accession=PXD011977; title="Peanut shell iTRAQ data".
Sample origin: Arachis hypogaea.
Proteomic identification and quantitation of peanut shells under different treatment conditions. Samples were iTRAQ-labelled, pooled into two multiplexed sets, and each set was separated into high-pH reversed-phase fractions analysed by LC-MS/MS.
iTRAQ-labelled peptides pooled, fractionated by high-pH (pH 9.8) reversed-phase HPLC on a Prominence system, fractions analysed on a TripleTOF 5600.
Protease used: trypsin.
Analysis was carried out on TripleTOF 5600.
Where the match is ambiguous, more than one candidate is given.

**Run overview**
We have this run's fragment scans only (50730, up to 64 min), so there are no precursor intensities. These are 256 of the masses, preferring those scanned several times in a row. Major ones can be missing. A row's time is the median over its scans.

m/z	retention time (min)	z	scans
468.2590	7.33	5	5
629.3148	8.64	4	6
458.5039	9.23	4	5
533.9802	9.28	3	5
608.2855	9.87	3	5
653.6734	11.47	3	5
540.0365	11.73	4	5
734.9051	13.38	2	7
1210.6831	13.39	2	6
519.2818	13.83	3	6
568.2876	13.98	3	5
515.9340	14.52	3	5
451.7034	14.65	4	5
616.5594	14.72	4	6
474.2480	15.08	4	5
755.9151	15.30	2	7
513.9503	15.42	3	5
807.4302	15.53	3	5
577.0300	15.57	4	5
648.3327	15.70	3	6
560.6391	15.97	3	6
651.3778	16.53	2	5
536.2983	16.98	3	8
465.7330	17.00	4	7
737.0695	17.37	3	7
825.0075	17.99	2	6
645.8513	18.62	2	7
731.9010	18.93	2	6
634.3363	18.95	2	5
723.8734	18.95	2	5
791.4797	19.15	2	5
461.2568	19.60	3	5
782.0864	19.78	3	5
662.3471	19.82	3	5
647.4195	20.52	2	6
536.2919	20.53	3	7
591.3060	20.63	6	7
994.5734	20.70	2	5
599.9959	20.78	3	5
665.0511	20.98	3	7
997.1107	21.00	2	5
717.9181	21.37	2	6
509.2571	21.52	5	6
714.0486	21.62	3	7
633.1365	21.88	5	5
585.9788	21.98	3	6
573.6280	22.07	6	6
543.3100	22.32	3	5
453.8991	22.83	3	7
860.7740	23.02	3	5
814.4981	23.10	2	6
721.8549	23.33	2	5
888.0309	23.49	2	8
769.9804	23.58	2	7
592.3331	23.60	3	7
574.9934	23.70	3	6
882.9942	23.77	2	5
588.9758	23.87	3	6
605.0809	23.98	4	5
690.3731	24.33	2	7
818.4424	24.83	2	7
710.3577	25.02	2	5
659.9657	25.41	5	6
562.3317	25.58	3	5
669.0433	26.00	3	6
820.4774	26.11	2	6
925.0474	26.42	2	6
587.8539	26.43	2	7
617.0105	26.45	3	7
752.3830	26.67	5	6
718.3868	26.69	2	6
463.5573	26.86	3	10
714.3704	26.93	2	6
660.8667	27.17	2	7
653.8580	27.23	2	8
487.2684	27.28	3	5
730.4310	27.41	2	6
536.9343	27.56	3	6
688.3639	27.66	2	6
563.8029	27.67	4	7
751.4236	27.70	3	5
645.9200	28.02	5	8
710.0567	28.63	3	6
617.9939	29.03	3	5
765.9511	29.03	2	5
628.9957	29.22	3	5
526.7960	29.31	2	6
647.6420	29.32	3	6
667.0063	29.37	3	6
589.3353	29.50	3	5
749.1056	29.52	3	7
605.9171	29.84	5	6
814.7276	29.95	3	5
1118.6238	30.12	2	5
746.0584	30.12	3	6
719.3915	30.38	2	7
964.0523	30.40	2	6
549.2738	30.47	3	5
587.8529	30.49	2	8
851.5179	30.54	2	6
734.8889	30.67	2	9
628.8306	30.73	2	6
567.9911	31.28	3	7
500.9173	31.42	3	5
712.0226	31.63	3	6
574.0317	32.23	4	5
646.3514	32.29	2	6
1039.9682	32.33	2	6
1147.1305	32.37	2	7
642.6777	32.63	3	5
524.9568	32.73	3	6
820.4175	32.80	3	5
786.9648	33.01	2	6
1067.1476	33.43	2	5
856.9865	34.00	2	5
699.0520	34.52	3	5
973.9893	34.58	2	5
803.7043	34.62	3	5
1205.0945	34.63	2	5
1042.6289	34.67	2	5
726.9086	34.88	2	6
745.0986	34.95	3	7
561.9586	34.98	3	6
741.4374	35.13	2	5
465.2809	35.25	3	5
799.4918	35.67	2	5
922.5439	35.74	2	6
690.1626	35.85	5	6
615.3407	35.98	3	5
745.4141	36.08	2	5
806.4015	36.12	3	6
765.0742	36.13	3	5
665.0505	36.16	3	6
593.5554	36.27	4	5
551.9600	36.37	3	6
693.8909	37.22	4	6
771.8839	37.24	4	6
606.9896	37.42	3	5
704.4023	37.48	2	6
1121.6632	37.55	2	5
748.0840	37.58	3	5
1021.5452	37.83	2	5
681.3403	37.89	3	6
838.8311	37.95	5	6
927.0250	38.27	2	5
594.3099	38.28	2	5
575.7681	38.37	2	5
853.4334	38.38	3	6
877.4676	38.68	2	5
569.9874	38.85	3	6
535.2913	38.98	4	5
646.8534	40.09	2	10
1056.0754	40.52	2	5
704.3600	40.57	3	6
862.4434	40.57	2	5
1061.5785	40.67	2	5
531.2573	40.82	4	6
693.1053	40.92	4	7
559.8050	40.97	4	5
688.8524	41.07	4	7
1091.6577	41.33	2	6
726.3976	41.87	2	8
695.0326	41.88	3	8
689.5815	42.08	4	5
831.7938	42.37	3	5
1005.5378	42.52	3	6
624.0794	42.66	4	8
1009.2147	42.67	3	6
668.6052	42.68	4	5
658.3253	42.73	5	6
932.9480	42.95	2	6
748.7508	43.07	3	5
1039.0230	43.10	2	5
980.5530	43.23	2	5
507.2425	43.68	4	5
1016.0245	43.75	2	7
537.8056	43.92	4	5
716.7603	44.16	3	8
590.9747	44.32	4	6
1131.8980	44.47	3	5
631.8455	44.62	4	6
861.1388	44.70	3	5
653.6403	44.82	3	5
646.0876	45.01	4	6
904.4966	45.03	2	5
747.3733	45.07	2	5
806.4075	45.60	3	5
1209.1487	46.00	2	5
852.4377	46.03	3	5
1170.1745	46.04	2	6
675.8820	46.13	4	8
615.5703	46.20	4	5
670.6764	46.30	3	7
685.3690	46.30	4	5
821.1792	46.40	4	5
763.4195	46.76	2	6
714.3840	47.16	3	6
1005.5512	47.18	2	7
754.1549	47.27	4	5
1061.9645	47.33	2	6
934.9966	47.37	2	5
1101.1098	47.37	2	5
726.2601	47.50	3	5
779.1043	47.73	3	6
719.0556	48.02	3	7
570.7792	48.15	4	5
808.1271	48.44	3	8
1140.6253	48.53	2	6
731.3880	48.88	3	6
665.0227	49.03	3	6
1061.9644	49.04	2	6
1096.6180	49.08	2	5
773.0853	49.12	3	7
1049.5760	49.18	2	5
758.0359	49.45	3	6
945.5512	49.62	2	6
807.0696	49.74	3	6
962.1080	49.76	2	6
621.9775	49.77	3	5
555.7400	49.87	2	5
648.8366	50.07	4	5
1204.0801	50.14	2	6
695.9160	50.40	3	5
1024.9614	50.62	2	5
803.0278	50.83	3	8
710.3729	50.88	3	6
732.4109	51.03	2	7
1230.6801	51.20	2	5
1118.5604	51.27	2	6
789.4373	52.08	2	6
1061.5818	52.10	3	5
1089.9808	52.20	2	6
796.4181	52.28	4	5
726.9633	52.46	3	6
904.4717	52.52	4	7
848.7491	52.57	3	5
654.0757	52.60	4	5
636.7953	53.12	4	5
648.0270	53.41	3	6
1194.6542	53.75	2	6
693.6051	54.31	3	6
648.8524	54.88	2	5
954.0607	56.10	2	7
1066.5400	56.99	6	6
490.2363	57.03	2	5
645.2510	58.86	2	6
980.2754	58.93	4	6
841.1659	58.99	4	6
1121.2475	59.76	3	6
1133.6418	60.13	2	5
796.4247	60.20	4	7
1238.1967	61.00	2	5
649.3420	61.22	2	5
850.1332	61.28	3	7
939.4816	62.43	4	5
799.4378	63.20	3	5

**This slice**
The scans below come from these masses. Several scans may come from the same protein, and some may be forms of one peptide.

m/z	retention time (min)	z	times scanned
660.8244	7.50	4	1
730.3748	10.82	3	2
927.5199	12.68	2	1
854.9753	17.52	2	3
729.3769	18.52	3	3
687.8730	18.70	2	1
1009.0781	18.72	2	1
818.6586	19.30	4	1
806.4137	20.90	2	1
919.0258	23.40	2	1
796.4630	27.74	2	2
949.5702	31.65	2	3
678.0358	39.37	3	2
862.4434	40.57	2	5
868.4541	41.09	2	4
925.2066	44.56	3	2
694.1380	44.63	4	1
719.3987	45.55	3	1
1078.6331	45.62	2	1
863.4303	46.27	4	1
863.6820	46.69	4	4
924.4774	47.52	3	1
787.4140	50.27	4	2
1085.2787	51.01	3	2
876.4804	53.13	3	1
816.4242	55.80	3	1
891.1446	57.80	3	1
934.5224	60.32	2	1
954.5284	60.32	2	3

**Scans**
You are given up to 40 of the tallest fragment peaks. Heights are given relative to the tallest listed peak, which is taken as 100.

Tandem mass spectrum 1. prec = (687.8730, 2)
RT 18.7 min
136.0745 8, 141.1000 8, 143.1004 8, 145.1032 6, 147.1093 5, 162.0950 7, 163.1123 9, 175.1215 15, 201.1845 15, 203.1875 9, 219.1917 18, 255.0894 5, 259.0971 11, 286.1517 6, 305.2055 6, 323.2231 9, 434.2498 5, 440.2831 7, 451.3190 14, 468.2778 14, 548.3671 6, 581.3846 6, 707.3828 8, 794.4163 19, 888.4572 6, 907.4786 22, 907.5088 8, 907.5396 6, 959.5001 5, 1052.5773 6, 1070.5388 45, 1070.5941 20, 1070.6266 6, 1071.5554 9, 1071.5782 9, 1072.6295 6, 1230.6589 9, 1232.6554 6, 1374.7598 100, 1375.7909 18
Sequence: (itraq8)-YISYGALQR [very high, 99%]
Labelled peaks: 136.0745 Y immonium, 175.1215 y1, 286.1517 y2-NH3, 440.2831 a1, 468.2778 b1, 707.3828 y6, 794.4163 y7, 907.5088 y8, 959.5001 b6

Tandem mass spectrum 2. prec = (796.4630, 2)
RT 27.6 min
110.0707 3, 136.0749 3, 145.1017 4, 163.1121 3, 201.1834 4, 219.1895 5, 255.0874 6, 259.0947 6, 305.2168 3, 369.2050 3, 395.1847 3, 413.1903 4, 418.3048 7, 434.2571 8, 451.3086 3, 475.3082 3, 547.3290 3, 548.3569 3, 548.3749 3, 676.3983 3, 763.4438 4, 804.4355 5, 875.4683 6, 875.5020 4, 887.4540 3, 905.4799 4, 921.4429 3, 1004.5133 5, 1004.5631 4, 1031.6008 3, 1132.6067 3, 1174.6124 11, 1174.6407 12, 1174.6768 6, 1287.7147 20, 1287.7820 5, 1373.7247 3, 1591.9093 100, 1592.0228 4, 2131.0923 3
Sequence: (itraq8)-LGLEGASVVISSR [high, 90%]
Labelled peaks: 418.3048 b1, 875.5020 y9, 1031.6008 b8, 1174.6407 y12

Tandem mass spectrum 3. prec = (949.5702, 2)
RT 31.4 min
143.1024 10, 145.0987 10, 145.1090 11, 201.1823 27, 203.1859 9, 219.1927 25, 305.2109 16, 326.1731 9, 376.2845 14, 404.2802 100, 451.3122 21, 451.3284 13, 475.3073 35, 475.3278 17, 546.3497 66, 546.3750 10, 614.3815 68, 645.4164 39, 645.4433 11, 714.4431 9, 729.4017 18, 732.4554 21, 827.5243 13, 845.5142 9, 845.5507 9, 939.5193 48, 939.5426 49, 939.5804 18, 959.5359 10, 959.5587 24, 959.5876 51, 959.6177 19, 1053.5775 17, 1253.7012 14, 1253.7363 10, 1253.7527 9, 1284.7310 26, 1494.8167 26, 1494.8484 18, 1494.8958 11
Sequence: (itraq8)-VAAVSLNPIDYK(itraq8) [very high, 99%]
Labelled peaks: 305.2109 whole tag, 326.1731 int PID, 376.2845 a1, 404.2802 b1, 451.3122 y1, 546.3497 b3, 614.3815 y2, 645.4164 b4, 714.4431 b5-H2O, 729.4017 y3, 732.4554 b5, 827.5243 b6-H2O, 845.5507 b6, 939.5426 y5, 959.5876 b7, 1053.5775 y6, 1253.7012 y8, 1284.7310 b10, 1494.8484 y11

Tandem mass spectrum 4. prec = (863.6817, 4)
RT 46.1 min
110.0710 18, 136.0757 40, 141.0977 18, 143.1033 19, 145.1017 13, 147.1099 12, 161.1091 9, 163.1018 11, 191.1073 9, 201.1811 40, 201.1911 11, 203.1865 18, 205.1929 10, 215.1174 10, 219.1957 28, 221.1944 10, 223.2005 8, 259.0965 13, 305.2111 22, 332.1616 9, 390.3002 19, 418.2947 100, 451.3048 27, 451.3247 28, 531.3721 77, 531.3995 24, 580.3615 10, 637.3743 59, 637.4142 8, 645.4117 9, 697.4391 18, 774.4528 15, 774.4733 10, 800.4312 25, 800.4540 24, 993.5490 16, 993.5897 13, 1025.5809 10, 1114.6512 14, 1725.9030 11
Sequence: (itraq8)-IIPSFMIQGGDFTHGN(deam)GMGGESIYGEK(itraq8) [low, 60%]; alternatively (itraq8)-IIPSFMIQGGDFTHGNGMGGESIYGEK(itraq8) as its M+1 isotope [very low, 25%]
Labelled peaks (first sequence): 110.0710 H immonium, 136.0757 Y immonium, 305.2111 whole tag, 332.1616 int PSF, 390.3002 a1, 418.2947 b1, 451.3247 y1, 531.3721 b2, 580.3615 y2, 637.3743 y3, 800.4540 y4, 993.5897 b6

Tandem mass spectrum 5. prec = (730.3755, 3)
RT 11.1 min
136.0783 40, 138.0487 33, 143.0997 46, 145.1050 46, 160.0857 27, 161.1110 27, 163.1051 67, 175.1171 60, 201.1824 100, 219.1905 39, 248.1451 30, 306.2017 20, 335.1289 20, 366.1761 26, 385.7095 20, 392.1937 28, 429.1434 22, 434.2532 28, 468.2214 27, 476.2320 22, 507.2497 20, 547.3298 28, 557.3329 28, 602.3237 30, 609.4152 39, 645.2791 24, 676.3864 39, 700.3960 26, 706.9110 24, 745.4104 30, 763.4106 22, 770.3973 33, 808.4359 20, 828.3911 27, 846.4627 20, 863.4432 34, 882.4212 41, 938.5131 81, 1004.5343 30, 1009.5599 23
Sequence: (itraq8)-EIESTASSAAPAPAASPTAR [high, 90%]
Labelled peaks: 175.1171 y1, 385.7095 y8++, 434.2532 b1, 547.3298 b2, 602.3237 y6, 676.3864 b3, 745.4104 b4-H2O, 763.4106 b4, 846.4627 b5-H2O, 938.5131 y10, 1004.5343 b7-H2O, 1009.5599 y11

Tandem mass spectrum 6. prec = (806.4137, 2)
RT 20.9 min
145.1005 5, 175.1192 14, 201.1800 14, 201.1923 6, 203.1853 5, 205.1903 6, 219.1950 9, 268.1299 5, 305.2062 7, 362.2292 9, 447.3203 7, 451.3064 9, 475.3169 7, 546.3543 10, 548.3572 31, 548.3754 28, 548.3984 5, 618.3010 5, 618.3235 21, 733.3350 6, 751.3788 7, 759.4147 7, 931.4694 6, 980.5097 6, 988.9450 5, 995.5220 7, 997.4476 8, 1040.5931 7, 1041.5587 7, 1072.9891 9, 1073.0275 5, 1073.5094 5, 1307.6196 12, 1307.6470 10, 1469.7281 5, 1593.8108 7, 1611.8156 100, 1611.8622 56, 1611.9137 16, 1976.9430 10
Sequence: (itraq8)-GLAFGEN(deam)GASLDR [high, 85%]
Labelled peaks: 175.1192 y1, 362.2292 b1, 447.3203 a2, 475.3169 b2, 546.3543 b3, 618.3235 y6, 733.3350 y7, 1611.8156 prec

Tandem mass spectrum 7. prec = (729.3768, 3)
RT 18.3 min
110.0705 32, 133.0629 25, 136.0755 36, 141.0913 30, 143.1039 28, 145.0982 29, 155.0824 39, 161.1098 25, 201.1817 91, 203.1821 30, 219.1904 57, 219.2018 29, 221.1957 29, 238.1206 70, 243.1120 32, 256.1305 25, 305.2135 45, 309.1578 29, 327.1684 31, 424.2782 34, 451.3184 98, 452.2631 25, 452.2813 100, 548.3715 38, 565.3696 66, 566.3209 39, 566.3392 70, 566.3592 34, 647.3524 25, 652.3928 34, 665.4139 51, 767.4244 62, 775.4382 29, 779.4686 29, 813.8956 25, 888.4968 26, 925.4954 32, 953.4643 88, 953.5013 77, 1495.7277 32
Sequence: unidentified

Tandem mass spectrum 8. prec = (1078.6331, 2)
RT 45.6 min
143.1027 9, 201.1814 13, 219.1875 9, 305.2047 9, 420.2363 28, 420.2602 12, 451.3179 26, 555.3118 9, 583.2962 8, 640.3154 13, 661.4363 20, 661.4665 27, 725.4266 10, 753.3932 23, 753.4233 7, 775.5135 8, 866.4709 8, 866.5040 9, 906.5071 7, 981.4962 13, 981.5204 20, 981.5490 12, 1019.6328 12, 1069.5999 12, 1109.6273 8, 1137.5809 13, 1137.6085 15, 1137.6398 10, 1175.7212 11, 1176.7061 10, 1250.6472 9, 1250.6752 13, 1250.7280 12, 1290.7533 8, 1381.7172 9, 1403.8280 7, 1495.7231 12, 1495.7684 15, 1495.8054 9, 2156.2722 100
Sequence: (itraq8)-DYGLIDGVIMNPLK(itraq8) [low, 50%]; alternatively (itraq8)-DYGLLDGVIMNPLK(itraq8) [low, 50%]
The I/L forms fit the peaks equally well.
Labelled peaks (first sequence): 420.2363 b1, 451.3179 y1, 555.3118 a2, 583.2962 b2, 640.3154 b3, 661.4665 y3, 753.4233 b4, 866.5040 b5, 981.5204 b6, 1019.6328 y6, 1069.5999 prec-H2O++, 1137.6085 b8, 1175.7212 y8, 1250.6752 b9, 1290.7533 y9, 1381.7172 b10, 1403.8280 y10, 1495.7684 b11

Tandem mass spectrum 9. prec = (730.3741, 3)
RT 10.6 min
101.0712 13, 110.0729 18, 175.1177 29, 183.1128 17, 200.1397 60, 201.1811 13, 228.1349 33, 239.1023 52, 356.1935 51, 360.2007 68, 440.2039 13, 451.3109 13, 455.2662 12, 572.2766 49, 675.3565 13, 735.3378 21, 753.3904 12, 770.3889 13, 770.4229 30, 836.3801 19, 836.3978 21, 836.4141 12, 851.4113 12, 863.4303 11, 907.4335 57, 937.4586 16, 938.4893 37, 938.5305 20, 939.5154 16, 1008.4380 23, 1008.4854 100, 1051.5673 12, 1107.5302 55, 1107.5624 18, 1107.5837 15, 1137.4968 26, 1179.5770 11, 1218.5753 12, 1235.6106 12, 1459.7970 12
Sequence: (itraq8)-EIESTASSAAPAPAASPTAR [low, 60%]; alternatively (itraq8)-ASLQPHQDDQFSLSRR [very low, 5%]
The evidence is split between these peptides.
Labelled peaks (first sequence): 175.1177 y1, 753.3904 y8-NH3, 770.4229 y8, 938.4893 y10

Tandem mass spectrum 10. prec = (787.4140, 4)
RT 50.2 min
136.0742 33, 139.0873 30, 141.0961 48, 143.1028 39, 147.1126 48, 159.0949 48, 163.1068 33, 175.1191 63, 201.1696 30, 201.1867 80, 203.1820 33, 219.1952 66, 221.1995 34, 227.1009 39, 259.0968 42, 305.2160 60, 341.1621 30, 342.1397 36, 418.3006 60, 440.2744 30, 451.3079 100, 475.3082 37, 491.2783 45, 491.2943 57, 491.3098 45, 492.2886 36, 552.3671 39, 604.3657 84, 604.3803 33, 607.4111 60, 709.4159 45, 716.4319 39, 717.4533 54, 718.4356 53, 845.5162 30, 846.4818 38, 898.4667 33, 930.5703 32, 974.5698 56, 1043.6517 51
Sequence: (itraq8)-WLLQETFEPENLGTDSFLDK(itraq8)R [high, 90%]
Labelled peaks: 175.1191 y1, 491.2943 b1, 604.3803 b2, 607.4111 y2, 717.4533 b3, 845.5162 b4, 898.4667 y13++, 974.5698 b5

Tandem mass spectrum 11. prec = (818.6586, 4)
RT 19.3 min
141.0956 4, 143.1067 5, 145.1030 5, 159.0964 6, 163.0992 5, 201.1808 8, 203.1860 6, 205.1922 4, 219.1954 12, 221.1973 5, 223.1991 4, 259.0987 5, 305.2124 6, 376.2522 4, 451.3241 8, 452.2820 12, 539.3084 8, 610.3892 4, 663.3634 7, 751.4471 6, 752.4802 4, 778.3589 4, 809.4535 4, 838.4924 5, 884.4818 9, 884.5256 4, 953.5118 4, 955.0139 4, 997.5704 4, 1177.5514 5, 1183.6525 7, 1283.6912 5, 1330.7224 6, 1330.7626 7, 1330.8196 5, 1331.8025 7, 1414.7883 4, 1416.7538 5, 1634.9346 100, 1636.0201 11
Sequence: (itraq8)-SSNK(itraq8)EEPEAASLGWGAGVDN(deam)AGVSSSR [low, 50%]
Labelled peaks: 305.2124 whole tag, 778.3589 y8, 955.0139 b13++, 1177.5514 y13, 1283.6912 b6

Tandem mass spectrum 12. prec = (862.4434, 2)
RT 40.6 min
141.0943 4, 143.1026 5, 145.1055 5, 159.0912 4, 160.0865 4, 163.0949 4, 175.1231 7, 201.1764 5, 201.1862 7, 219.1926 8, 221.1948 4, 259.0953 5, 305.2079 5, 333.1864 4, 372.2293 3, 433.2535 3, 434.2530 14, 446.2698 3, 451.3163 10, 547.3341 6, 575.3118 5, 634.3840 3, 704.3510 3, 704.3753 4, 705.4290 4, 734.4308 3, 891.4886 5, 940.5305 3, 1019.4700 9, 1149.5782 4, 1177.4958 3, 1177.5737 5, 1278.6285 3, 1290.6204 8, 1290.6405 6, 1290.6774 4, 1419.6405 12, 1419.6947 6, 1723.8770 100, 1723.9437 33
Sequence: (itraq8)-ELSAWEEELSAR [very high, 99%]
Labelled peaks: 159.0912 W immonium, 333.1864 y3, 434.2530 b1, 446.2698 y4, 547.3341 b2, 575.3118 y5, 634.3840 b3, 704.3510 y6, 891.4886 b5, 1019.4700 y8, 1149.5782 b7, 1278.6285 b8, 1290.6405 y11, 1723.8770 prec

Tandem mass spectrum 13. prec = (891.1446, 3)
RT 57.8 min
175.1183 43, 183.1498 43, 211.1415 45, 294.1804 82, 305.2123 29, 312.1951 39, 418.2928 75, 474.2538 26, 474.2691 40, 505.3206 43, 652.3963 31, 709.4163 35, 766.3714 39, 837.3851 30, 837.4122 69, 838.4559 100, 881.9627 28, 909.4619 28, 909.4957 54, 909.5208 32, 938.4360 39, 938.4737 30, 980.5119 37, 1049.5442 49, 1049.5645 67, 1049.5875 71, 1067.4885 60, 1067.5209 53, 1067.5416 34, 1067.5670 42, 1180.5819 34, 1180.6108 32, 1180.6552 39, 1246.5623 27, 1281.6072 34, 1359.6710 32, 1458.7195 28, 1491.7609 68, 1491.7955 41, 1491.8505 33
Sequence: (itraq8)-LSFGEAASLPLTIETAYEGLER [very high, 99%]
Labelled peaks: 175.1183 y1, 183.1498 int LP-CO, 211.1415 int LP, 305.2123 whole tag, 418.2928 b1, 474.2691 y4, 505.3206 b2, 652.3963 b3, 709.4163 b4, 766.3714 y6, 837.4122 y7, 838.4559 b5, 881.9627 y16++, 909.4957 b6, 938.4737 y8, 1049.5645 b8-H2O, 1067.4885 y9, 1067.5670 b8, 1180.5819 y10, 1180.6552 b9, 1281.6072 y11, 1491.7609 y13, 1491.8505 b12

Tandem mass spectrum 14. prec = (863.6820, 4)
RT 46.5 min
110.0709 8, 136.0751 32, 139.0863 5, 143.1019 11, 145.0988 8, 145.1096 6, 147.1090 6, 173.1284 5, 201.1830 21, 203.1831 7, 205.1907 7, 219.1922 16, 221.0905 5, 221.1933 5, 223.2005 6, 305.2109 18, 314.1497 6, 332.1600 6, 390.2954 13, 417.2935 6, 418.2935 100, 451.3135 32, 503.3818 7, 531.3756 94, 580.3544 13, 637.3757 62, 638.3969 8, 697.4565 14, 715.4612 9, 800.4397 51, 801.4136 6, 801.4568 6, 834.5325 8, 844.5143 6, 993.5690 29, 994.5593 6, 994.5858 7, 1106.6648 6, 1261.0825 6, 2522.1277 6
Sequence: (itraq8)-IIPSFMIQGGDFTHGN(deam)GMGGESIYGEK(itraq8) [low, 50%]; alternatively (itraq8)-IIPSFMIQGGDFTHGNGMGGESIYGEK(itraq8) as its M+1 isotope [very low, 25%]
Deamidation and a 13C precursor both add about 1 Da.
Labelled peaks (first sequence): 110.0709 H immonium, 136.0751 Y immonium, 221.0905 int YG, 305.2109 whole tag, 314.1497 int PSF-H2O, 332.1600 int PSF, 390.2954 a1, 418.2935 b1, 451.3135 y1, 503.3818 a2, 531.3756 b2, 580.3544 y2, 637.3757 y3, 697.4565 b4-H2O, 715.4612 b4, 800.4397 y4, 844.5143 b5-H2O, 993.5690 b6, 1106.6648 b7, 1261.0825 b22-H2O++, 2522.1277 b22-NH3

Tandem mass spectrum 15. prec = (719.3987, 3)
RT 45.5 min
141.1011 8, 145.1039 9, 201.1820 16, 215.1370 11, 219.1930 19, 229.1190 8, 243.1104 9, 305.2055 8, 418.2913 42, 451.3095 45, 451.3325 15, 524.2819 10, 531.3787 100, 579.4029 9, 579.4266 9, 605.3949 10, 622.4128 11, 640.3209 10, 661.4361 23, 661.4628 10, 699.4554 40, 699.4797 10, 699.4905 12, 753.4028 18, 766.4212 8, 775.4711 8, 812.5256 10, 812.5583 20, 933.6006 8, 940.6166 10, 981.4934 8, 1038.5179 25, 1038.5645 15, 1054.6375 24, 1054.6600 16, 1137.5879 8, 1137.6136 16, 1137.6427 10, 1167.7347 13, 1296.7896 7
Sequence: (itraq8)-DYGLIDGVIMNPLK(itraq8) [low, 45%]; alternatively (itraq8)-DYGLLDGVIMNPLK(itraq8) [low, 45%]
The I/L forms fit the peaks equally well.
Labelled peaks (first sequence): 451.3095 y1, 640.3209 b3, 661.4628 y3, 753.4028 b4, 1038.5179 b7, 1137.6136 b8

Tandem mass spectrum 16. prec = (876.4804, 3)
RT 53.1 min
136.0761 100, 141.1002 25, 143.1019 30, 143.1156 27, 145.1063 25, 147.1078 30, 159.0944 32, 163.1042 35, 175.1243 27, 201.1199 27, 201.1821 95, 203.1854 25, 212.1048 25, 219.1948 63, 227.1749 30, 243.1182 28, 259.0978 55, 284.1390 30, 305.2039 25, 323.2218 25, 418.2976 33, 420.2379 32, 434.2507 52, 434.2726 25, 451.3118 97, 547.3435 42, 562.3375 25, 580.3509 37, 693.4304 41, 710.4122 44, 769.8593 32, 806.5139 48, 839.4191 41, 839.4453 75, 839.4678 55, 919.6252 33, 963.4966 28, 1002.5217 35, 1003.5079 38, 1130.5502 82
Sequence: (itraq8)-ELYEYQYNMGLLLIEK(itraq8) [very high, 99%]
Labelled peaks: 136.0761 Y immonium, 434.2507 b1, 451.3118 y1, 547.3435 b2, 562.3375 y2-H2O, 580.3509 y2, 693.4304 y3, 710.4122 b3, 806.5139 y4, 839.4453 b4, 919.6252 y5, 1002.5217 b5, 1130.5502 b6

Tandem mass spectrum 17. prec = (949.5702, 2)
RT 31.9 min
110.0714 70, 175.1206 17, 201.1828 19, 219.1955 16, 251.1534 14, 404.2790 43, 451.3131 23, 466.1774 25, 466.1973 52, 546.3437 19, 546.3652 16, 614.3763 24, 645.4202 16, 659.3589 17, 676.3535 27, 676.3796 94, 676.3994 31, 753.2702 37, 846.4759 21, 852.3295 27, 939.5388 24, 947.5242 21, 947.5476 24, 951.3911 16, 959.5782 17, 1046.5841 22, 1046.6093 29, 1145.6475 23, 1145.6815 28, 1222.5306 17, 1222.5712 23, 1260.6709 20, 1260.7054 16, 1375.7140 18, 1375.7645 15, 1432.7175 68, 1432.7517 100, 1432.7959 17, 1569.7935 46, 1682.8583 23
The same precursor as scan 3. The peaks in common include scan 3's b1, b4, b7, y1, y2 and y5.
Sequence: (itraq8)-VAAVSLNPIDYK(itraq8) [high, 90%]
Labelled peaks: 404.2790 b1, 451.3131 y1, 614.3763 y2, 645.4202 b4, 939.5388 y5, 959.5782 b7

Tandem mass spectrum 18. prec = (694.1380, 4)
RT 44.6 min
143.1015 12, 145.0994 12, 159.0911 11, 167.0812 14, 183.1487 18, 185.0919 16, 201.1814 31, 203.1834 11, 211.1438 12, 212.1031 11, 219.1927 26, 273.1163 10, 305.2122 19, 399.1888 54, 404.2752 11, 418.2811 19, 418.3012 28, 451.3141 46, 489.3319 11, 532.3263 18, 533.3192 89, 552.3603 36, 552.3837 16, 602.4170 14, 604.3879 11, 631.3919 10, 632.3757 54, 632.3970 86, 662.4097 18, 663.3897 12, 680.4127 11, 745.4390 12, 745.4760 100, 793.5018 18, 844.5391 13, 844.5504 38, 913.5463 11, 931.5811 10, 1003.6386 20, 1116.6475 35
Sequence: (itraq8)-IDVIVSNAAANPSVDPILQTK(itraq8) [very high, 99%]
Labelled peaks: 167.0812 int PS-H2O, 183.1487 int PI-CO, 185.0919 int PS, 211.1438 int PI, 212.1031 int NP, 273.1163 int SNA, 305.2122 whole tag, 451.3141 y1, 533.3192 b2, 552.3603 y2, 604.3879 a3, 662.4097 y3-H2O, 663.3897 y3-NH3, 680.4127 y3, 745.4760 b4, 793.5018 y4, 844.5391 b5, 913.5463 b6-H2O, 931.5811 b6, 1003.6386 y6, 1116.6475 b8

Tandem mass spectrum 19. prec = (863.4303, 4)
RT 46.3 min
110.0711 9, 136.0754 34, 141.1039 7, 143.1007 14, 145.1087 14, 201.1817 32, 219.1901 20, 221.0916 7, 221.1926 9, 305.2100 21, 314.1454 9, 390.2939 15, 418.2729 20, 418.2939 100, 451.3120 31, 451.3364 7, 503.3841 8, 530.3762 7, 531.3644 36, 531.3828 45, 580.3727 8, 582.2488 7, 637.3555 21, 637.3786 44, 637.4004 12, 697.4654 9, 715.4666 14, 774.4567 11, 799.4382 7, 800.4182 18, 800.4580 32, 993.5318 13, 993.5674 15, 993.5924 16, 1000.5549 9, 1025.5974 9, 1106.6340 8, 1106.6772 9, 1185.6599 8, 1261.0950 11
Sequence: (itraq8)-IIPSFMIQGGDFTHGNGMGGESIYGEK(itraq8) [high, 90%]
Labelled peaks: 110.0711 H immonium, 136.0754 Y immonium, 221.0916 int YG, 305.2100 whole tag, 390.2939 a1, 418.2939 b1, 451.3120 y1, 503.3841 a2, 531.3828 b2, 637.3786 y3, 697.4654 b4-H2O, 715.4666 b4, 800.4580 y4, 993.5674 b6, 1000.5549 y6, 1106.6772 b7, 1261.0950 b22-NH3++

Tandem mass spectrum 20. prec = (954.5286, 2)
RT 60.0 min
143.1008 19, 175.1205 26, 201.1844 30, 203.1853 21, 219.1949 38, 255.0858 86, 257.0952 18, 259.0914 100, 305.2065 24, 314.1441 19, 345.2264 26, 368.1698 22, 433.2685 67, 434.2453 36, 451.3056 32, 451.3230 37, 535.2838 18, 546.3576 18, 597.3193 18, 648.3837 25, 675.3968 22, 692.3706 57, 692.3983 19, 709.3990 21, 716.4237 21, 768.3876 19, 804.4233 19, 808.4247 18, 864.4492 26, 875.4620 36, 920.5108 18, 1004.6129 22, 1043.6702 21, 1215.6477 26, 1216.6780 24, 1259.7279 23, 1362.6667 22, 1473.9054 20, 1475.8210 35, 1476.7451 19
Sequence: (itraq8)-QLEEAILDFAEGLR [very high, 99%]
Labelled peaks: 175.1205 y1, 345.2264 y3, 433.2685 b1, 546.3576 b2, 675.3968 b3, 692.3706 y6, 875.4620 b5, 1215.6477 y11-H2O, 1216.6780 b8, 1362.6667 y12

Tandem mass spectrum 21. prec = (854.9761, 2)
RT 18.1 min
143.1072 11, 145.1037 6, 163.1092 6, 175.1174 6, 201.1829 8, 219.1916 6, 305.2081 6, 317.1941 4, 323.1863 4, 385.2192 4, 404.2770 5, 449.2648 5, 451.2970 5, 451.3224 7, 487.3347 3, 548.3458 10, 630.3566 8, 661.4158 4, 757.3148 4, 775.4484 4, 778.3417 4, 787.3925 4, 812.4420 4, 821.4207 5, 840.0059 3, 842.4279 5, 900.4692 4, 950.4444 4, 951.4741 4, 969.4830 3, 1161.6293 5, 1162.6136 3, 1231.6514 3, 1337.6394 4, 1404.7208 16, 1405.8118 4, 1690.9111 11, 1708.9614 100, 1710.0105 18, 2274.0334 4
Sequence: (itraq8)-GSVINISSTSGLNR [high, 90%]
Labelled peaks: 175.1174 y1, 385.2192 y3-NH3, 449.2648 b2, 661.4158 b4, 775.4484 b5, 821.4207 y8, 1161.6293 y11

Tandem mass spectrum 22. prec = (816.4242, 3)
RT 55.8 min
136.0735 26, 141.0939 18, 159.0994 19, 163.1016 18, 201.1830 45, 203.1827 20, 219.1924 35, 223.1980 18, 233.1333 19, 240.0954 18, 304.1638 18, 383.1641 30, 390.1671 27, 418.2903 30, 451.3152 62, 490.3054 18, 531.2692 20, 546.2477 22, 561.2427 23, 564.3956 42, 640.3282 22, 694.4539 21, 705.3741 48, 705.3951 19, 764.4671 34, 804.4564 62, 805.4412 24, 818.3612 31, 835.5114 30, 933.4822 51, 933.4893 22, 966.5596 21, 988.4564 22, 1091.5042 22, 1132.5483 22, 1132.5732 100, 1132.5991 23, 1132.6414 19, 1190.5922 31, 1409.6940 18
Sequence: (itraq8)-NATNVEQAFMAMAAEIK(itraq8) [very high, 99%]
Labelled peaks: 451.3152 y1, 564.3956 y2, 705.3741 b4, 764.4671 y4, 804.4564 b5, 835.5114 y5, 933.4893 b6, 966.5596 y6, 1132.5991 b8

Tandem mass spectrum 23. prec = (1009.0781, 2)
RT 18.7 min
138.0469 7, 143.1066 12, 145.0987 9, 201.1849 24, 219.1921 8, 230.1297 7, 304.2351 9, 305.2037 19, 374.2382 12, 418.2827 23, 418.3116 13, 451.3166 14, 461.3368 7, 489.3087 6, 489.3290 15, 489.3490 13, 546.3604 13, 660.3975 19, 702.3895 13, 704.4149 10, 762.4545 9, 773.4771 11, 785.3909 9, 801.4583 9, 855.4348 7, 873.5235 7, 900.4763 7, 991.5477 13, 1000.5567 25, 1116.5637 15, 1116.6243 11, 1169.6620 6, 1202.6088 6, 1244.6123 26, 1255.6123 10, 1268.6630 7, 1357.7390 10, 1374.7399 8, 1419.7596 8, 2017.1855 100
Sequence: (itraq8)-LAGNIQGGSNVNLAAASR [high, 90%]
Labelled peaks: 461.3368 a2, 489.3290 b2, 546.3604 b3, 660.3975 b4, 702.3895 y7, 773.4771 b5, 801.4583 y8, 1000.5567 prec-NH3++, 1116.5637 y12, 1244.6123 y13, 1357.7390 y14

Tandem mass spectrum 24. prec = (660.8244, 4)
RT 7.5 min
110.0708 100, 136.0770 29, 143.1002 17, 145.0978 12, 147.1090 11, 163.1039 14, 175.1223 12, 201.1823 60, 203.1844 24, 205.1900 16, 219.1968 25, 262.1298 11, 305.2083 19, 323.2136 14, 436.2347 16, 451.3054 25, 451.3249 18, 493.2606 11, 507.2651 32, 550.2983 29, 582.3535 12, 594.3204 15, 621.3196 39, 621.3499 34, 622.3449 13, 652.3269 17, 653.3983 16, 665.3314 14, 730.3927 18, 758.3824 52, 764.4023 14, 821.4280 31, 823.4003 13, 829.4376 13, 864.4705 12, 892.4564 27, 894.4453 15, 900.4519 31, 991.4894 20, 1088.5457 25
Sequence: (itraq8)-MGGAHAALMHQQNQHAAMK(itraq8) [high, 90%]
Labelled peaks: 110.0708 H immonium, 451.3249 y1, 550.2983 b3, 582.3535 y2, 653.3983 y3, 758.3824 b5, 829.4376 b6, 900.4519 b7

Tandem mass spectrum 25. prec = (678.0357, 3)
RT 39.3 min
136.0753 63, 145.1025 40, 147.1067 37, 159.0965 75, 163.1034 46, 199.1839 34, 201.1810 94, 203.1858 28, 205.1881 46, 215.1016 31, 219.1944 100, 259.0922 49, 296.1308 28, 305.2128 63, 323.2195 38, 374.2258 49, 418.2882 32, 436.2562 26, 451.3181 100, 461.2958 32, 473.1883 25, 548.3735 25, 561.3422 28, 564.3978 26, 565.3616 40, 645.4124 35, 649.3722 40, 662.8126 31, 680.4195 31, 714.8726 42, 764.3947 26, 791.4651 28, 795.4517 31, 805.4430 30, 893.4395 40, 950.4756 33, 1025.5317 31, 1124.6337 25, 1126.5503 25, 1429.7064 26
Sequence: (itraq8)-TGSVLTNFLNETK(itraq8) [moderate, 75%]; alternatively (itraq8)-IFSSSNNGGGTVVGK(itraq8) [very low, 5%]
The evidence is split between these peptides.
Labelled peaks (first sequence): 305.2128 whole tag, 451.3181 y1, 649.3722 b4, 795.4517 y4, 805.4430 y12-NH3++, 1124.6337 b8

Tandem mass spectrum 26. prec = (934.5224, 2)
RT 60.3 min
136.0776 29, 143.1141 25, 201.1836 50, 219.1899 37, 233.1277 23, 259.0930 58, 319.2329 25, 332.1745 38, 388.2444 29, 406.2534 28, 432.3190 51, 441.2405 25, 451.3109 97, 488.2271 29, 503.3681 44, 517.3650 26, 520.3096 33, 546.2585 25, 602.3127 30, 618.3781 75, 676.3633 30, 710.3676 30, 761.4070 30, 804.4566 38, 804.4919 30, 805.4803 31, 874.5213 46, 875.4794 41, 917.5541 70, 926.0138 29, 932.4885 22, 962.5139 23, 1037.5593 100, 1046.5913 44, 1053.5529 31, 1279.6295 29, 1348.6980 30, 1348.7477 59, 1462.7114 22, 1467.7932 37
Sequence: (itraq8)-TNPVVAEIFSLMSR [low, 60%]
Labelled peaks: 406.2534 b1, 520.3096 b2, 926.0138 prec-NH3++, 1053.5529 y9, 1348.7477 y12

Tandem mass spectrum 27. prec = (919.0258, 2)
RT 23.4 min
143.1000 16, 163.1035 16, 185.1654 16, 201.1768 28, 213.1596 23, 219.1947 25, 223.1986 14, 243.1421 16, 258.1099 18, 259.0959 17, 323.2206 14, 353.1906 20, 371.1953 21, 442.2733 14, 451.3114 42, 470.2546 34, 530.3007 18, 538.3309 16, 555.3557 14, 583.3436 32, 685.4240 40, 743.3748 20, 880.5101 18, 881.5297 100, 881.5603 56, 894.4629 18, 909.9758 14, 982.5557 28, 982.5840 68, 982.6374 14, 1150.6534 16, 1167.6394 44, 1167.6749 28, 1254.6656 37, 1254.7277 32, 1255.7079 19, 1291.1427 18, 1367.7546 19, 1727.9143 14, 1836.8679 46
Sequence: VLEQLSGQTPVFSK(itraq8) [very high, 99%]
Labelled peaks: 185.1654 a2, 213.1596 b2, 451.3114 y1, 470.2546 b4, 583.3436 b5, 685.4240 y3, 881.5297 y5, 982.5840 y6, 1150.6534 y8-NH3, 1167.6749 y8

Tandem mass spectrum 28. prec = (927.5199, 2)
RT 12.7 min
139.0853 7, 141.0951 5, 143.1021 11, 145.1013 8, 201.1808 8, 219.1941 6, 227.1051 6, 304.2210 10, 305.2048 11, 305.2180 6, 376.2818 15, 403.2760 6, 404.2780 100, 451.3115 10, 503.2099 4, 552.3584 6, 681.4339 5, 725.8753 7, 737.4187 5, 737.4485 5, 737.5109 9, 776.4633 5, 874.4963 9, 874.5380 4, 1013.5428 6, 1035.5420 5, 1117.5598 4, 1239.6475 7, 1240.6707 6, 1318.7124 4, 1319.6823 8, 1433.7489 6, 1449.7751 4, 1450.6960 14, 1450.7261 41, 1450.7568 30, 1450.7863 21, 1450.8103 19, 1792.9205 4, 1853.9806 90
Sequence: (itraq8)-VPNPEFEGQTK(itraq8) [very high, 99%]
Labelled peaks: 376.2818 a1, 404.2780 b1, 451.3115 y1, 503.2099 int PEFE, 552.3584 y2, 725.8753 y10++, 737.4485 y4, 1013.5428 y6, 1117.5598 b7, 1239.6475 y8, 1433.7489 y10-NH3, 1450.7568 y10

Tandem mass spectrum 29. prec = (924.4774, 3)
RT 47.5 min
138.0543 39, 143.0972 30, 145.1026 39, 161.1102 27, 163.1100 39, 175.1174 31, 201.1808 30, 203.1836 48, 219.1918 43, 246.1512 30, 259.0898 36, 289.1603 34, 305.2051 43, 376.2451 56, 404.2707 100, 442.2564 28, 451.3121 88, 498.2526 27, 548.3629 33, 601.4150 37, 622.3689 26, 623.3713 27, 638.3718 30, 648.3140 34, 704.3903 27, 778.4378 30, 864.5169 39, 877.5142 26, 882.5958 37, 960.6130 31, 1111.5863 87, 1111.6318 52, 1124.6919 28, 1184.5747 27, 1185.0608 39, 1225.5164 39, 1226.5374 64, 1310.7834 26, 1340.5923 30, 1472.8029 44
Sequence: (itraq8)-VPGYGVITNIIN(deam)GGLEC(cam)GHGPDAR [moderate, 65%]; alternatively (itraq8)-VPGYGVITNIINGGLEC(cam)GHGPDAR as its M+1 isotope [very low, 10%]
Deamidation and a 13C precursor both add about 1 Da.
Labelled peaks (first sequence): 175.1174 y1, 246.1512 y2, 404.2707 b1, 778.4378 b5, 877.5142 b6, 1184.5747 y23++, 1225.5164 y12

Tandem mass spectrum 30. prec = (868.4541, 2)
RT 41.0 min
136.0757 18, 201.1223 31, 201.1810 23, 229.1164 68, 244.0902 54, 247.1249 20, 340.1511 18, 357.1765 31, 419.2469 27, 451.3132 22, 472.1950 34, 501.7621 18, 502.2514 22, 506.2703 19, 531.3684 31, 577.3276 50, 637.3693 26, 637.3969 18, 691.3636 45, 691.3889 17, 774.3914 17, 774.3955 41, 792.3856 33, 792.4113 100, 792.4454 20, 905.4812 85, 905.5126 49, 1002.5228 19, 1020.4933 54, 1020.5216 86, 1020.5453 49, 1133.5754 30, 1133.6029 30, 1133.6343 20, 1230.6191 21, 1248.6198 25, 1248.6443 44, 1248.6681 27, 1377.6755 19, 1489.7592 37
Sequence: (itraq8)-NSANTIDLDQLDI [very high, 99%]
Labelled peaks: 229.1164 y2-H2O, 244.0902 int DQ, 247.1249 y2, 357.1765 int LDQ, 577.3276 b3, 691.3636 b4, 774.3955 b5-H2O, 792.4113 b5, 905.5126 b6, 1002.5228 b7-H2O, 1020.5216 b7, 1133.6029 b8, 1230.6191 y11, 1248.6443 b9, 1489.7592 b11

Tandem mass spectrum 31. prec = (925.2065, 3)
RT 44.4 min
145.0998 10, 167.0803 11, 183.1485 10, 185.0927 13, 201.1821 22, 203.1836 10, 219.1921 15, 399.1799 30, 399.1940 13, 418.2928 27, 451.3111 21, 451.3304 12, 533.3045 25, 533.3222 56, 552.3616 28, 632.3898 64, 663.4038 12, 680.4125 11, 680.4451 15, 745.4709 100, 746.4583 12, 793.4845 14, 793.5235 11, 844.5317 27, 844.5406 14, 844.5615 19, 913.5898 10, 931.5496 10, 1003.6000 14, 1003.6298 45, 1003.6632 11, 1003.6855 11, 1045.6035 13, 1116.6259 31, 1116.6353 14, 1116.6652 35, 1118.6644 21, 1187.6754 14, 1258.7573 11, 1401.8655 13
The same neutral mass as scan 18, in a different charge state and at about the same time. Recurring here: that scan's b2, b4, b5, b8, y1, y2, y3 and y6.
Sequence: (itraq8)-IDVIVSNAAANPSVDPILQTK(itraq8) [very high, 99%]
Labelled peaks: 167.0803 int PS-H2O, 185.0927 int PS, 418.2928 b1, 451.3111 y1, 533.3222 b2, 552.3616 y2, 632.3898 b3, 663.4038 y3-NH3, 680.4125 y3, 745.4709 b4, 793.5235 y4, 844.5406 b5, 1003.6298 y6, 1045.6035 b7, 1116.6652 b8, 1118.6644 y7, 1187.6754 b9

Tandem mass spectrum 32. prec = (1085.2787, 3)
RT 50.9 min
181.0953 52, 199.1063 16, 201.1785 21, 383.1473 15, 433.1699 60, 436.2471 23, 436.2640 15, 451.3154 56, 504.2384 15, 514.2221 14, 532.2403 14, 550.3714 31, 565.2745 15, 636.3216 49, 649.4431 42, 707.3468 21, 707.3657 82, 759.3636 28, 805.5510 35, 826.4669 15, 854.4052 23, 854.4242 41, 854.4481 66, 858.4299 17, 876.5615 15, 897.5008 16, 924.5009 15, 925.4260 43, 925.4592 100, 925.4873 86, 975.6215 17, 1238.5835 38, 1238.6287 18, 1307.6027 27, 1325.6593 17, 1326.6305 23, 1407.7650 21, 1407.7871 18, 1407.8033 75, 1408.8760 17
Sequence: (itraq8)-MEAAFAPTDSPLPTIPGYDVAGVVVK(itraq8) [high, 90%]
Labelled peaks: 181.0953 int PT-H2O, 199.1063 int PT, 433.1699 int PGYD, 436.2471 b1, 451.3154 y1, 532.2403 int PGYDV, 636.3216 b3, 649.4431 y3, 707.3657 b4, 805.5510 y5, 854.4481 b5, 876.5615 y6, 925.4873 b6, 1238.5835 b9, 1307.6027 b10-H2O, 1325.6593 b10, 1407.8033 y11

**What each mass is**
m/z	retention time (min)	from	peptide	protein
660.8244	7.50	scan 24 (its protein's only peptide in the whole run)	(itraq8)-MGGAHAALMHQQNQHAAMK(itraq8)	RRM domain-containing protein (A0A445EPN4) (rests on one peptide)
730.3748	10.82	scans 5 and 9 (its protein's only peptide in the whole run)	(itraq8)-EIESTASSAAPAPAASPTAR	RING-type E3 ubiquitin transferase (A0A444X3H8) (rests on one peptide)
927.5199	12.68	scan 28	(itraq8)-VPNPEFEGQTK(itraq8)	DNA gyrase subunit B (A0A445CM04)
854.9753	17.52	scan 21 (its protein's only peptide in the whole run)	(itraq8)-GSVINISSTSGLNR	Ketoreductase domain-containing protein (A0A445AI09) (rests on one peptide)
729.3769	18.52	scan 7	unassigned	-
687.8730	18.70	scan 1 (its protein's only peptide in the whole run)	(itraq8)-YISYGALQR	Rapid alkalinization factor (A0A445CNG2) (rests on one peptide)
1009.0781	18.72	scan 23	(itraq8)-LAGNIQGGSNVNLAAASR	Nuclear matrix constituent protein 1-like protein (A0A444WP11)
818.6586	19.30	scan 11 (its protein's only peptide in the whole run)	(itraq8)-SSNK(itraq8)EEPEAASLGWGAGVDN(deam)AGVSSSR (only a guess)	CAF17 C-terminal domain-containing protein (A0A444Z8X5), if the peptide is right (rests on one peptide)
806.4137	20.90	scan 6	(itraq8)-GLAFGEN(deam)GASLDR	Nuclear matrix constituent protein 1-like protein (A0A444WP11)
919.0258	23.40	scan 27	VLEQLSGQTPVFSK(itraq8)	60S ribosomal protein L11 (A0A444WXD7)
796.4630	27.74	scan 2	(itraq8)-LGLEGASVVISSR	Tropinone reductase-like 3 (A0A445AY07)
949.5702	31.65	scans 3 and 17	(itraq8)-VAAVSLNPIDYK(itraq8)	Enoyl reductase (ER) domain-containing protein (A0A445CUR8)
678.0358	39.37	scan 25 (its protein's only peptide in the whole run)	(itraq8)-TGSVLTNFLNETK(itraq8) (uncertain)	Uncharacterized protein (A0A444YRB8), if the peptide is right (rests on one peptide)
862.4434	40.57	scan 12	(itraq8)-ELSAWEEELSAR	Nuclear matrix constituent protein 1-like protein (A0A444WP11)
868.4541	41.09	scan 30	(itraq8)-NSANTIDLDQLDI	DNA gyrase subunit B (A0A445CM04)
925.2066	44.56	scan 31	(itraq8)-IDVIVSNAAANPSVDPILQTK(itraq8)	Tropinone reductase-like 3 (A0A445AY07)
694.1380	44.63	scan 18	(itraq8)-IDVIVSNAAANPSVDPILQTK(itraq8)	Tropinone reductase-like 3 (A0A445AY07)
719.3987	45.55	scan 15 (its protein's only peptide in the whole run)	(itraq8)-DYGLIDGVIMNPLK(itraq8) (I or L uncertain)	ATP-dependent Clp protease proteolytic subunit (A0A6B9V8I4) (rests on one peptide)
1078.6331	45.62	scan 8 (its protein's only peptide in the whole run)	(itraq8)-DYGLIDGVIMNPLK(itraq8) (I or L uncertain)	ATP-dependent Clp protease proteolytic subunit (A0A6B9V8I4) (rests on one peptide)
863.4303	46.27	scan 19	(itraq8)-IIPSFMIQGGDFTHGNGMGGESIYGEK(itraq8)	Peptidyl-prolyl cis-trans isomerase (A0A445EW07)
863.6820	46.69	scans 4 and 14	(itraq8)-IIPSFMIQGGDFTHGN(deam)GMGGESIYGEK(itraq8) (modification uncertain)	Peptidyl-prolyl cis-trans isomerase (A0A445EW07)
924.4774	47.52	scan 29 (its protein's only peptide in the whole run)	(itraq8)-VPGYGVITNIIN(deam)GGLEC(cam)GHGPDAR (uncertain)	chitinase (A0A445EUL2), if the peptide is right (rests on one peptide)
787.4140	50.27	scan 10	(itraq8)-WLLQETFEPENLGTDSFLDK(itraq8)R	phosphoribosylformylglycinamidine synthase (A0A445BYL8)
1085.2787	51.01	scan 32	(itraq8)-MEAAFAPTDSPLPTIPGYDVAGVVVK(itraq8)	Enoyl reductase (ER) domain-containing protein (A0A445CUR8)
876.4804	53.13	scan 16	(itraq8)-ELYEYQYNMGLLLIEK(itraq8)	Nuclear matrix constituent protein 1-like protein (A0A444WP11)
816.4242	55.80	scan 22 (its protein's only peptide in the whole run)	(itraq8)-NATNVEQAFMAMAAEIK(itraq8)	Uncharacterized protein (A0A445ERW6) (rests on one peptide)
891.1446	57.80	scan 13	(itraq8)-LSFGEAASLPLTIETAYEGLER	Enoyl reductase (ER) domain-containing protein (A0A445CUR8)
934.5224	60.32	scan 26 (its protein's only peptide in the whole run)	(itraq8)-TNPVVAEIFSLMSR (uncertain)	magnesium-protoporphyrin IX monomethyl ester (oxidative) cyclase (A0A445CRY0), if the peptide is right (rests on one peptide)
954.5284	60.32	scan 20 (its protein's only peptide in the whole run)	(itraq8)-QLEEAILDFAEGLR	AMP-dependent synthetase/ligase domain-containing protein (A0A445DKH9) (rests on one peptide)

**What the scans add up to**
- Scans 2, 18 and 31: 2 peptides of Tropinone reductase-like 3 (Ahy_B01g056088, A0A445AY07). These scans cover residues 27-39 and 85-105 of its 250 residues.
- Scans 3, 13, 17 and 32: 3 peptides of Enoyl reductase (ER) domain-containing protein (Ahy_A06g029967, A0A445CUR8). These scans cover residues 44-55, 57-82 and 132-153 of its 318 residues.
- Scans 6, 12, 16 and 23: 4 peptides of Nuclear matrix constituent protein 1-like protein (Ahy_Scaffold8g108475, A0A444WP11). These scans cover residues 41-53, 66-81, 326-337 and 767-784 of its 1192 residues.
- Scans 28 and 30: 2 peptides of DNA gyrase subunit B (Ahy_A06g026900, A0A445CM04). These scans cover residues 1013-1023 and 1311-1323 of its 1323 residues.